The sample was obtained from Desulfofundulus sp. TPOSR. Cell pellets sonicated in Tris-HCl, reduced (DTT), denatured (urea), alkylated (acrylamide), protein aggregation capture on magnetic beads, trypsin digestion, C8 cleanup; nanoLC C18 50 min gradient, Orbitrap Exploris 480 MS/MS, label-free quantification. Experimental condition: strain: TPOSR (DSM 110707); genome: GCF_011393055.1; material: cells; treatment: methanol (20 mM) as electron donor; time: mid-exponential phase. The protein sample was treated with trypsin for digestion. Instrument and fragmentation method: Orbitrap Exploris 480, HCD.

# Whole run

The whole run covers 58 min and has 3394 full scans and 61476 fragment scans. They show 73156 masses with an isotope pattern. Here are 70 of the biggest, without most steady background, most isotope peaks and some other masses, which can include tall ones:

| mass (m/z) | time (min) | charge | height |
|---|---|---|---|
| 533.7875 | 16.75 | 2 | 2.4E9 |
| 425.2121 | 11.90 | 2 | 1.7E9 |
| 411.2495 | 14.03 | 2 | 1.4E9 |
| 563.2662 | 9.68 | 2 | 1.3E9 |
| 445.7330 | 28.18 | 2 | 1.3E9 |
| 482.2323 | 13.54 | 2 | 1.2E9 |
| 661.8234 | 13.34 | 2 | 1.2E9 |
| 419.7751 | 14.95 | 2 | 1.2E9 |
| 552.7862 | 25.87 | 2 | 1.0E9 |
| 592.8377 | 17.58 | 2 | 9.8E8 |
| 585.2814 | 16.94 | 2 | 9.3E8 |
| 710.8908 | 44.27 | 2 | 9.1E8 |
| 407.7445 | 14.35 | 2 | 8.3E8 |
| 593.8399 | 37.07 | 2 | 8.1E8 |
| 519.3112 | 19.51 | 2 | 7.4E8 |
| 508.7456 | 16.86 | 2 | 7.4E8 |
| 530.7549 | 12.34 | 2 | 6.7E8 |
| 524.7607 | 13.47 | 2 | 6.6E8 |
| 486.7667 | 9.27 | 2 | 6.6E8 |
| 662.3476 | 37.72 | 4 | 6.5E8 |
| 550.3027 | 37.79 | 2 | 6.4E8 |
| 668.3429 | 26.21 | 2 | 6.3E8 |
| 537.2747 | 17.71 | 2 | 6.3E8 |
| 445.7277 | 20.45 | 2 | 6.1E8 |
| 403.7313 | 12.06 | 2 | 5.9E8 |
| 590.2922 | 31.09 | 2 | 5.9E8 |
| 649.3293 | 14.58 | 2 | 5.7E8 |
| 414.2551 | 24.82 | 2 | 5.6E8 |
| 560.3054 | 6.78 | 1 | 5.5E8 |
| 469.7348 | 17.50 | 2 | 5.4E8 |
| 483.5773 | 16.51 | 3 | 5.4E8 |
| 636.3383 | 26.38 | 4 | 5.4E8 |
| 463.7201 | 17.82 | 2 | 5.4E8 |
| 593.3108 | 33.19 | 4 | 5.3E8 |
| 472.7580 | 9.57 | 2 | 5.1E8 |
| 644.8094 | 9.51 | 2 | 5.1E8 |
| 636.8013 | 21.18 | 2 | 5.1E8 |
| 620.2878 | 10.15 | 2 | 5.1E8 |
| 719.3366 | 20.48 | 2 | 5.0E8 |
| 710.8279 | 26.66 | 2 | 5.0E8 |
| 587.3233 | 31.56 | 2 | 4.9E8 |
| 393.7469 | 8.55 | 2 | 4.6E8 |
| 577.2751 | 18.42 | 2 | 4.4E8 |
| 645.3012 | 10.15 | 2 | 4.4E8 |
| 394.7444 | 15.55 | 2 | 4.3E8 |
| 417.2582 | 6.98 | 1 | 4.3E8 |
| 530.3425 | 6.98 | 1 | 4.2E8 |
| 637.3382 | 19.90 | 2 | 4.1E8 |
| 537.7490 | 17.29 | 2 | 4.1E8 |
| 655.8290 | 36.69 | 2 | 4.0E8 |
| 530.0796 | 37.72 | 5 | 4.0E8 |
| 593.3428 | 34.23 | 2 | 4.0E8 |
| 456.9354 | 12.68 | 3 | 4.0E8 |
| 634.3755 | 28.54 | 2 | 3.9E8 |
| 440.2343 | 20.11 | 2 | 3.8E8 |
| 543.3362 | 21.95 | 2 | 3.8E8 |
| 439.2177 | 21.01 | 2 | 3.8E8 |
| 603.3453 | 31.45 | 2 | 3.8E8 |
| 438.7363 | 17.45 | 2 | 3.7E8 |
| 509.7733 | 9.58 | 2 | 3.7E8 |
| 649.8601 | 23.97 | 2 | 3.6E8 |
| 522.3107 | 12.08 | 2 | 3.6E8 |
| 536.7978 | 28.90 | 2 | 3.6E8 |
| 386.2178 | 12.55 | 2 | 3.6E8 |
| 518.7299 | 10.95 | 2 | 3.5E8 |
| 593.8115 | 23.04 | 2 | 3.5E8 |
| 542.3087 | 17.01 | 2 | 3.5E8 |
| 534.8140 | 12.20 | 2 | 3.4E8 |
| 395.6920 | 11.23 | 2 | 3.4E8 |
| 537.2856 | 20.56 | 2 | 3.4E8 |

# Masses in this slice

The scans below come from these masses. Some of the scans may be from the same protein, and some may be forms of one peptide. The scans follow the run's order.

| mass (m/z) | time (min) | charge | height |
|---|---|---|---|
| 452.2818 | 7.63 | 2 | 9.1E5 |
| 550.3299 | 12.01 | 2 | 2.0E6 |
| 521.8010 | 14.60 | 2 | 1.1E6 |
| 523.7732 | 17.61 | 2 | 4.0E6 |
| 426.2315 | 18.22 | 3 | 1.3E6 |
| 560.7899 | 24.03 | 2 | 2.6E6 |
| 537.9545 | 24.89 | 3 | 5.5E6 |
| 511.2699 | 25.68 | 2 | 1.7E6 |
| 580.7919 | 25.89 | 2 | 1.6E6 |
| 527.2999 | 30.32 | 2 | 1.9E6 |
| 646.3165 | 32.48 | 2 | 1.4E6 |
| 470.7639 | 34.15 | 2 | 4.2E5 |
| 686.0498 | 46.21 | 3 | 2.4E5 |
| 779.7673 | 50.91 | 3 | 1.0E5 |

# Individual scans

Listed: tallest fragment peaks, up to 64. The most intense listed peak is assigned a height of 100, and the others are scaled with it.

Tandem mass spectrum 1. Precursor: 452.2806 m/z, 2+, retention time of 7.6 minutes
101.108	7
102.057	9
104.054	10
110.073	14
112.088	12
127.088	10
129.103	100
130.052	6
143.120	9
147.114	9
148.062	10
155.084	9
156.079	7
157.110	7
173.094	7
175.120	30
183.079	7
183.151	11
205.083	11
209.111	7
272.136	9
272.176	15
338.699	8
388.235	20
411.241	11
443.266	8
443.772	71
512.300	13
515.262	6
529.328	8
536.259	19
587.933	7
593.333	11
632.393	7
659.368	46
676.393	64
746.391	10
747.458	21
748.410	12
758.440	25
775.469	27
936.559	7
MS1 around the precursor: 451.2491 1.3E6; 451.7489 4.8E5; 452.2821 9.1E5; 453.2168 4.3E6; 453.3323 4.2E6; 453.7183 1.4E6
Suggested sequence: KVFTRPR
Estimated probability: 98%
Peaks accounted for: 101.108 is a1, 112.088 is immonium R-NH3, 157.110 is y1-H2O, 175.120 is y1, 272.176 is y2, 338.699 is y5++, 388.235 is y6++, 411.241 is y3-NH3, 443.772 is parent-NH3++, 512.300 is y4-NH3, 529.328 is y4, 632.393 is b5, 659.368 is y5-NH3, 676.393 is y5, 758.440 is y6-NH3, 775.469 is y6

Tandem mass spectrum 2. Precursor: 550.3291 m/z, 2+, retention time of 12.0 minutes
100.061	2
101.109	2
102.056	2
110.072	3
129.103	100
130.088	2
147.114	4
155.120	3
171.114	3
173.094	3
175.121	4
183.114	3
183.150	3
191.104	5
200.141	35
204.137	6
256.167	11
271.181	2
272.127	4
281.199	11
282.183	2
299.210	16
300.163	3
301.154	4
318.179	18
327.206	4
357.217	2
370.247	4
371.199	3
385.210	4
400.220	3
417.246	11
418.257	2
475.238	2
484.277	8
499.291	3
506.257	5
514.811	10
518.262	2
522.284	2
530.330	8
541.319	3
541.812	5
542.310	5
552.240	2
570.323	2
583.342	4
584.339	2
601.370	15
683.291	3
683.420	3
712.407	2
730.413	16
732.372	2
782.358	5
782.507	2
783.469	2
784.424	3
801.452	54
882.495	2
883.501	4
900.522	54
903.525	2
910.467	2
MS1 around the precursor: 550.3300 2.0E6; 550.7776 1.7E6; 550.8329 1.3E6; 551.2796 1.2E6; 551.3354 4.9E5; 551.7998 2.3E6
Suggested sequence: AKVAEALVNGK
Estimated probability: 99%
Peaks accounted for: 101.109 is immonium K, 102.056 is immonium E, 129.103 is y1-H2O, 130.088 is y1-NH3, 147.114 is y1, 171.114 is VA internal, 183.114 is b2-NH3, 200.141 is b2, 204.137 is y2, 272.127 is AEA internal, 281.199 is b3-H2O, 282.183 is b3-NH3, 299.210 is b3, 301.154 is y3-NH3, 318.179 is y3, 327.206 is LVN internal, 370.247 is b4, 385.210 is AEAL internal, 400.220 is y4-NH3, 417.246 is y4, 499.291 is b5, 514.811 is y10++, 530.330 is y5, 541.812 is parent-NH3++, 542.310 is parent-NH3++ M+1, 570.323 is b6, 584.339 is y6-NH3, 601.370 is y6, 683.420 is b7, 712.407 is y7-H2O, 730.413 is y7, 784.424 is y8-NH3, 801.452 is y8, 883.501 is y9-NH3, 900.522 is y9

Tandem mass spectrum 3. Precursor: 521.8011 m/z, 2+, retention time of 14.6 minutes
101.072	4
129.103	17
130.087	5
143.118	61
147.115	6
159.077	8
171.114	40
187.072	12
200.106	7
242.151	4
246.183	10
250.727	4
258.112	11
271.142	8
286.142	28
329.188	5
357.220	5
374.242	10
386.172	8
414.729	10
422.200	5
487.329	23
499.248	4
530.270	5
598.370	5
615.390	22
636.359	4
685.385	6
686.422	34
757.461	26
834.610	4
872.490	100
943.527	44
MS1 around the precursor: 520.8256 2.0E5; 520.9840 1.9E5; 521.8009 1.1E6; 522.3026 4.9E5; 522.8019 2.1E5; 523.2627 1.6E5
Suggested sequence: VADAAQLQVK
Estimated probability: 99%
Peaks accounted for: 101.072 is immonium Q, 129.103 is y1-H2O, 130.087 is y1-NH3, 143.118 is a2, 147.115 is y1, 159.077 is AD-CO internal, 171.114 is b2, 187.072 is AD internal, 200.106 is AQ internal, 242.151 is QL internal, 246.183 is y2, 258.112 is ADA internal, 271.142 is AAQ internal, 286.142 is b3, 374.242 is y3, 386.172 is DAAQ internal, 487.329 is y4, 615.390 is y5, 686.422 is y6, 757.461 is y7, 872.490 is y8, 943.527 is y9

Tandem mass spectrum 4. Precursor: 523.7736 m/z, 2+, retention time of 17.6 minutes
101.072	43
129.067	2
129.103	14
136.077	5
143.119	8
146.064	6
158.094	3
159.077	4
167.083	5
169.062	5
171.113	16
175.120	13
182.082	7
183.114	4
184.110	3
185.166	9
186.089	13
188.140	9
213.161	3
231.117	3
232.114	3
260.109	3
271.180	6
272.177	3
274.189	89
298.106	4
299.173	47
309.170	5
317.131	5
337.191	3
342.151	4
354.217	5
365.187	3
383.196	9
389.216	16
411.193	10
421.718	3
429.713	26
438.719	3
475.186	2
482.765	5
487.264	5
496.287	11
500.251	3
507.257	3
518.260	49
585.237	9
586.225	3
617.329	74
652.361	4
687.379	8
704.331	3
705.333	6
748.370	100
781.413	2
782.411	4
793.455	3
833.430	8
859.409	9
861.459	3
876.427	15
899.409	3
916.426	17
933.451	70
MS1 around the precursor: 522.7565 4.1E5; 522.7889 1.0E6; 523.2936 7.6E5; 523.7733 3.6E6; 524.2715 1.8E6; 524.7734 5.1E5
Suggested sequence: LGQMVEDVR
Estimated probability: 99%
Peaks accounted for: 101.072 is immonium Q, 143.119 is a2, 158.094 is y1-NH3, 171.113 is b2, 175.120 is y1, 186.089 is GQ internal, 231.117 is MV internal, 232.114 is QM-CO internal, 260.109 is QM internal, 271.180 is a3, 274.189 is y2, 299.173 is b3, 309.170 is y5++, 317.131 is GQM internal, 389.216 is y3, 429.713 is y7-H2O++, 438.719 is y7++, 475.186 is MVED internal, 500.251 is y4-H2O, 518.260 is y4, 617.329 is y5, 748.370 is y6, 859.409 is y7-NH3, 876.427 is y7, 916.426 is y8-NH3, 933.451 is y8

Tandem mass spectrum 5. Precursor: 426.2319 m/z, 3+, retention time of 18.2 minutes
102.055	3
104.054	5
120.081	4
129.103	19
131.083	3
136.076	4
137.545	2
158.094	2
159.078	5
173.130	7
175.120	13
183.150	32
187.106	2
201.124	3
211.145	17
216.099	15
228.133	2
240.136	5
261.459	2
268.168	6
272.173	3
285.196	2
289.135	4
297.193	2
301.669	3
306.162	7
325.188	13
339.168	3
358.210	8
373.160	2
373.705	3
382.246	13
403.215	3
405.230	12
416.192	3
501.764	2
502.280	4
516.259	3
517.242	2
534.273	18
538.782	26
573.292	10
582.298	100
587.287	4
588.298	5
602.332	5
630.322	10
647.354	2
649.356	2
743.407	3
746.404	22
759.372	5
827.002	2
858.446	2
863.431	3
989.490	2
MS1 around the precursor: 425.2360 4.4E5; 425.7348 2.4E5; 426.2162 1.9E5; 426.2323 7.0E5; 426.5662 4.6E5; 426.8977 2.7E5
Suggested sequence: LSGRDTLEVMR
Estimated probability: 99%
Peaks accounted for: 102.055 is immonium E, 104.054 is immonium M, 158.094 is y1-NH3, 173.130 is a2, 175.120 is y1, 201.124 is b2, 240.136 is b3-H2O, 289.135 is y2-NH3, 306.162 is y2, 405.230 is y3, 416.192 is SGRD internal, 516.259 is y4-H2O, 517.242 is y4-NH3, 534.273 is y4, 538.782 is y9++, 573.292 is y10-H2O++, 582.298 is y10++, 602.332 is a6, 630.322 is b6, 647.354 is y5, 743.407 is b7, 863.431 is y7

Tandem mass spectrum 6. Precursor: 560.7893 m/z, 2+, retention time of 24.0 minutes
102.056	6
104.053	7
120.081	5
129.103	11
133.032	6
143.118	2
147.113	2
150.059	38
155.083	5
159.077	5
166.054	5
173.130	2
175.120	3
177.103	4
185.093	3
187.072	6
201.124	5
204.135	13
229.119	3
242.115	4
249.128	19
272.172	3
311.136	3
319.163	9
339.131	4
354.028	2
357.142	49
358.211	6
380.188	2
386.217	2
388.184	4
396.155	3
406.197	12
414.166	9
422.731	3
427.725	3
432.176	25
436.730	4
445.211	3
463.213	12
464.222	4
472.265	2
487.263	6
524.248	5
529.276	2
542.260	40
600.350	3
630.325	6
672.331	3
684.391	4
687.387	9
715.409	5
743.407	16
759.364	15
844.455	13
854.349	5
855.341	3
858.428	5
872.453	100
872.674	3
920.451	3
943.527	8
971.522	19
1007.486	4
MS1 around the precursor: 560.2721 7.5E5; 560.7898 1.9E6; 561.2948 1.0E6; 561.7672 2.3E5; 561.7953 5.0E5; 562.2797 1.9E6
Compared with scan 5, the neutral mass is about 156.11 Da lighter. Recurring here: that scan's b2, b6 and b7. Moved by the same mass: that scan's y3 to 249.128 (y2 here).
Suggested sequence: LSGRDTLEVM
Estimated probability: 99%
Peaks accounted for: 102.056 is immonium E, 104.053 is immonium M, 150.059 is y1, 173.130 is a2, 201.124 is b2, 249.128 is y2, 427.725 is b8-H2O++, 436.730 is b8++, 529.276 is b5, 630.325 is b6, 715.409 is a7, 743.407 is b7, 844.455 is a8, 872.453 is b8, 920.451 is y8, 943.527 is a9, 971.522 is b9, 1007.486 is y9

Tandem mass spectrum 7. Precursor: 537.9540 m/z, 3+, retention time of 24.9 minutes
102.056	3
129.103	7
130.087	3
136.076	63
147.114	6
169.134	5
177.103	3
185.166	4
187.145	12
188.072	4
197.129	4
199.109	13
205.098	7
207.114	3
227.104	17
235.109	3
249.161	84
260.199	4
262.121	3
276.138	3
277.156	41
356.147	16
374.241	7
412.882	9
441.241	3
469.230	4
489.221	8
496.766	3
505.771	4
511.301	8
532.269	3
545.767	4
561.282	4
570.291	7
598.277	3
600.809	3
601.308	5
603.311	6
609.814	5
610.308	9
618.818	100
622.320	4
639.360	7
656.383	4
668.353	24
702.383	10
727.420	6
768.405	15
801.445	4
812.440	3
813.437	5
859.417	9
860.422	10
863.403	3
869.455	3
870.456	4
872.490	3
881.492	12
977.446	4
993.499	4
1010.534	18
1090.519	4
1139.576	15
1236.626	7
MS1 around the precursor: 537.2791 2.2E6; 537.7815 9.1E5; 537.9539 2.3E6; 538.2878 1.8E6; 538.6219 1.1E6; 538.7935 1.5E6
Suggested sequence: YIVPEELEQHNLK
Estimated probability: 99%
Peaks accounted for: 102.056 is immonium E, 129.103 is y1-H2O, 130.087 is y1-NH3, 136.076 is immonium Y, 147.114 is y1, 169.134 is VP-CO internal, 197.129 is VP internal, 199.109 is PE-CO internal, 227.104 is PE internal, 249.161 is a2, 260.199 is y2, 277.156 is b2, 356.147 is PEE internal, 374.241 is y3, 412.882 is y10+++, 469.230 is PEEL internal, 496.766 is y8-H2O++, 505.771 is y8++, 511.301 is y4, 561.282 is y9-H2O++, 570.291 is y9++, 598.277 is PEELE internal, 609.814 is y10-H2O++, 610.308 is y10-NH3++, 618.818 is y10++, 639.360 is y5, 668.353 is y11++, 768.405 is y6, 881.492 is y7, 993.499 is y8-NH3, 1010.534 is y8, 1139.576 is y9, 1236.626 is y10

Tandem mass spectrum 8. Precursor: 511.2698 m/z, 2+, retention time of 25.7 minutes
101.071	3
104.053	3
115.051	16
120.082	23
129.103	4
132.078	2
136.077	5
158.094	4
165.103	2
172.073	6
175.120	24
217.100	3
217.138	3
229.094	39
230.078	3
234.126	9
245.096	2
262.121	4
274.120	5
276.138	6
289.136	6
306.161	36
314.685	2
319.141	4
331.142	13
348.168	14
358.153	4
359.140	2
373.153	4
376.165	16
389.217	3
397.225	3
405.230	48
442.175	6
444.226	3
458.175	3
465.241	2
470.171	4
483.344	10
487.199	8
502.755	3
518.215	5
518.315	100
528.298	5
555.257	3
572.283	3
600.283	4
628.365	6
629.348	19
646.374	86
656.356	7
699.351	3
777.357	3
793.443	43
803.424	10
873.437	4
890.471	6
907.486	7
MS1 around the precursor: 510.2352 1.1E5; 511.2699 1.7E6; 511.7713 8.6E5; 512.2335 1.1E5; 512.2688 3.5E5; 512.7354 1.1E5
Suggested sequence: GGNFQLVMR
Estimated probability: 99%
Peaks accounted for: 101.071 is immonium Q, 104.053 is immonium M, 115.051 is b2, 120.082 is immonium F, 158.094 is y1-NH3, 172.073 is GN internal, 175.120 is y1, 229.094 is b3, 234.126 is NF-CO internal, 262.121 is NF internal, 276.138 is FQ internal, 289.136 is y2-NH3, 306.161 is y2, 319.141 is GNF internal, 348.168 is a4, 358.153 is b4-H2O, 359.140 is b4-NH3, 376.165 is b4, 389.217 is FQL internal, 397.225 is y6++, 405.230 is y3, 487.199 is b5-NH3, 502.755 is parent-NH3++, 518.315 is y4, 600.283 is b6-NH3, 629.348 is y5-NH3, 646.374 is y5, 699.351 is b7-NH3, 793.443 is y6, 907.486 is y7

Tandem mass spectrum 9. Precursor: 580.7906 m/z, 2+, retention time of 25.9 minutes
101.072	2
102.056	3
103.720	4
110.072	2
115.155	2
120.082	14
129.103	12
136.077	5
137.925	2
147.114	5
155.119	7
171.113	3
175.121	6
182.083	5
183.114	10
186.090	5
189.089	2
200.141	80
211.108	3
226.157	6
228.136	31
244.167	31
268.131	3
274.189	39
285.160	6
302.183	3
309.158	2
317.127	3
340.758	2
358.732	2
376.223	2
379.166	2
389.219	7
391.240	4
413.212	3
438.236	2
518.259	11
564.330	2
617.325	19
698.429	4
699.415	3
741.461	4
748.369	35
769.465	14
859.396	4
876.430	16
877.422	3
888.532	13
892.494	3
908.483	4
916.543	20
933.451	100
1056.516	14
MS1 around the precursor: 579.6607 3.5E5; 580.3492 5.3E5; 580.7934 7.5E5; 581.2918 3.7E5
Relative to scan 4, the neutral mass is about 114.03 Da heavier. Recurring here: that scan's y1, y2, y3, y4, y5, y6, y7 and y8. Moved by the same mass: that scan's b3 to 413.212 (b4 here).
Suggested sequence: NLGQMVEDVR
Estimated probability: 90%
Peaks accounted for: 101.072 is immonium Q, 102.056 is immonium E, 171.113 is LG internal, 175.121 is y1, 186.090 is GQ internal, 200.141 is a2, 211.108 is b2-NH3, 228.136 is b2, 268.131 is b3-NH3, 274.189 is y2, 285.160 is b3, 317.127 is GQM internal, 389.219 is y3, 413.212 is b4, 518.259 is y4, 617.325 is y5, 748.369 is y6, 859.396 is y7-NH3, 876.430 is y7, 933.451 is y8

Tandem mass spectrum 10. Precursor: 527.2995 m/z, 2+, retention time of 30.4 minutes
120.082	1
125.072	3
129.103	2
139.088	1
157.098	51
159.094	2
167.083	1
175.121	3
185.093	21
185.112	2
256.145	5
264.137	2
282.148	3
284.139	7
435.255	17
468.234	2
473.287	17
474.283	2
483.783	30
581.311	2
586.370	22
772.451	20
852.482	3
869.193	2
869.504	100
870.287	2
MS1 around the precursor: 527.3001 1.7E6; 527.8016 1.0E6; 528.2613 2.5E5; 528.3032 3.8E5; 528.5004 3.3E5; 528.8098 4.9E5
Suggested sequence: SPPWLGQLR
Estimated probability: 99%
Peaks accounted for: 157.098 is a2, 159.094 is immonium W, 167.083 is b2-H2O, 175.121 is y1, 185.093 is b2, 256.145 is PW-CO internal, 264.137 is b3-H2O, 282.148 is b3, 284.139 is PW internal, 435.255 is y7++, 473.287 is y4, 483.783 is y8++, 581.311 is b5, 586.370 is y5, 772.451 is y6, 852.482 is y7-NH3, 869.504 is y7

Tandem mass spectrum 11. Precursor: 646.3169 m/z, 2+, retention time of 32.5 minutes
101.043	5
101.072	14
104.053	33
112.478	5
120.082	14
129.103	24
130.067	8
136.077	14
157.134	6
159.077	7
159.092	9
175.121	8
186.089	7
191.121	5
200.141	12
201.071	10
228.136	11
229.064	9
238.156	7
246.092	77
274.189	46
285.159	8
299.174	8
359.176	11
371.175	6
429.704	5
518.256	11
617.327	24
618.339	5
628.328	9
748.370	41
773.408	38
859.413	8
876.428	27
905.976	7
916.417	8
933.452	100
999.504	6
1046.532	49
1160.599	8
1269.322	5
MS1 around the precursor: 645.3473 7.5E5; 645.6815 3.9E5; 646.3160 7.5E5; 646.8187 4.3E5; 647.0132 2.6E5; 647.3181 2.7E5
Compared with scan 9, the neutral mass is about 131.05 Da heavier. The peaks in common include that scan's y1, y2, y4, y5, y6, y7 and y8.
Suggested sequence: MNLGQMVEDVR
Estimated probability: 99%
Peaks accounted for: 101.072 is immonium Q, 104.053 is immonium M, 175.121 is y1, 186.089 is GQ internal, 200.141 is NL-CO internal, 228.136 is NL internal, 229.064 is b2-NH3, 246.092 is b2, 274.189 is y2, 285.159 is NLG internal, 299.174 is LGQ internal, 359.176 is b3, 518.256 is y4, 617.327 is y5, 748.370 is y6, 876.428 is y7, 916.417 is y8-NH3, 933.452 is y8, 1046.532 is y9

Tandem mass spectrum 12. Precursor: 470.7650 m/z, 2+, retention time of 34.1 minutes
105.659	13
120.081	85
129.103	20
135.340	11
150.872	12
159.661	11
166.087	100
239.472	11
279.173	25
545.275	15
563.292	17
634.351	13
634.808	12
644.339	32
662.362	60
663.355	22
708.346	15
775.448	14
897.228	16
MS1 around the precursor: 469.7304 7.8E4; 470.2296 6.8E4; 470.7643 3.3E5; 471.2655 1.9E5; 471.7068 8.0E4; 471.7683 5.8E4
Suggested sequence: GEKFTVIF
Estimated probability: 65%
Peaks accounted for: 120.081 is immonium F, 166.087 is y1, 279.173 is y2, 563.292 is b5, 662.362 is b6, 775.448 is b7

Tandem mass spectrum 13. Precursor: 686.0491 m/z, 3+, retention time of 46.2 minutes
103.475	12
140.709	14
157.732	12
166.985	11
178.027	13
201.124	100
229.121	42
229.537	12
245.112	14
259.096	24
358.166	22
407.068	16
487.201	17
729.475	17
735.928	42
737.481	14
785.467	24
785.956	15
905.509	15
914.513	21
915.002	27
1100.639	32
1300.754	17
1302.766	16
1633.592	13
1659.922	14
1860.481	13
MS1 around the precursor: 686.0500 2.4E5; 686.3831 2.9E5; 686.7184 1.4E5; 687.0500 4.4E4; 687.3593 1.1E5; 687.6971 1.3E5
Suggested sequence: DLEEVGLTVEELEAIRLK
Estimated probability: 90%
Peaks accounted for: 201.124 is a2, 229.121 is b2, 259.096 is EE internal, 358.166 is b3, 487.201 is b4, 729.475 is y6, 735.928 is y13++, 785.467 is y14++, 905.509 is y16-H2O++, 914.513 is y16++, 1100.639 is y9, 1300.754 is y11

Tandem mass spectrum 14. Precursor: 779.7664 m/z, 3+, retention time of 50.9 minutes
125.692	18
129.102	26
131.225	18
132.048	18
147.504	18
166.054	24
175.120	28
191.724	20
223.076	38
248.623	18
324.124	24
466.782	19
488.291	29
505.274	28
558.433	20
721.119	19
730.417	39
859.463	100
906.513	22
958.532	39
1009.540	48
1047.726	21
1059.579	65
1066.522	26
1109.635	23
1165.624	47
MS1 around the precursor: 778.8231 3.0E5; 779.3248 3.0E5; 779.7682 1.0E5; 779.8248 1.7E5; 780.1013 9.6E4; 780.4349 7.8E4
Suggested sequence: GVPLRDLEEVGLTVEELEAIR
Estimated probability: 90%
Peaks accounted for: 129.102 is a2, 175.120 is y1, 488.291 is y4, 505.274 is b9++, 730.417 is y6, 859.463 is y7, 958.532 is y8, 1009.540 is b9, 1059.579 is y9, 1165.624 is b11

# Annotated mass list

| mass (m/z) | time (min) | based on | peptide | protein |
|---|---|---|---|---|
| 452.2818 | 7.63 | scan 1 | KVFTRPR | 2-oxoglutarate ferredoxin oxidoreductase subunit beta (A0A1M6I7J2) |
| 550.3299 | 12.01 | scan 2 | AKVAEALVNGK | UPF0251 protein SAMN02745219_01049 (A0A1M6DY21) |
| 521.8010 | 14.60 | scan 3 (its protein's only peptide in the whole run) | VADAAQLQVK | DUF4430 domain-containing protein (A0A6N7IPI9) (rests on one peptide) |
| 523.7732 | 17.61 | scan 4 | LGQMVEDVR | 2-oxoglutarate ferredoxin oxidoreductase subunit alpha (A0A1M6I7F4) |
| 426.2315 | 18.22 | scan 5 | LSGRDTLEVMR | Uncharacterized protein (A0A1M6I145) |
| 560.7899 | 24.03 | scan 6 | LSGRDTLEVM | Uncharacterized protein (A0A1M6I145) |
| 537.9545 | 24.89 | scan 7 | YIVPEELEQHNLK | 2-oxoglutarate ferredoxin oxidoreductase subunit alpha (A0A1M6I7F4) |
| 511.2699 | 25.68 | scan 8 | GGNFQLVMR | UPF0251 protein SAMN02745219_01049 (A0A1M6DY21) |
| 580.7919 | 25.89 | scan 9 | NLGQMVEDVR | 2-oxoglutarate ferredoxin oxidoreductase subunit alpha (A0A1M6I7F4) |
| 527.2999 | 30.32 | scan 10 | SPPWLGQLR | Uncharacterized protein (A0A1M6I145) |
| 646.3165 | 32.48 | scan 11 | MNLGQMVEDVR | 2-oxoglutarate ferredoxin oxidoreductase subunit alpha (A0A1M6I7F4) |
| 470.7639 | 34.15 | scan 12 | GEKFTVIF (uncertain) | 2-oxoglutarate ferredoxin oxidoreductase subunit beta (A0A1M6I7J2), if the peptide is right |
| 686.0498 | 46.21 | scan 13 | DLEEVGLTVEELEAIRLK | UPF0251 protein SAMN02745219_01049 (A0A1M6DY21) |
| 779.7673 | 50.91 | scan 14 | GVPLRDLEEVGLTVEELEAIR | UPF0251 protein SAMN02745219_01049 (A0A1M6DY21) |

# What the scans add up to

- Scans 2, 8, 13 and 14: 4 peptides of UPF0251 protein SAMN02745219_01049 (SAMN02745219_01049, A0A1M6DY21, Desulfofundulus thermosubterraneus). These scans cover residues 23-45, 75-85 and 91-99 of its 161 residues.
- Scans 4, 7, 9 and 11: 4 peptides of 2-oxoglutarate ferredoxin oxidoreductase subunit alpha (SAMN02745219_02230, A0A1M6I7F4, Desulfofundulus thermosubterraneus). These scans cover residues 211-223 and 305-315 of its 353 residues.
- Scans 5, 6 and 10: 3 peptides of Uncharacterized protein (SAMN02745219_02174, A0A1M6I145, Desulfofundulus thermosubterraneus). These scans cover residues 53-63 and 101-109 of its 644 residues.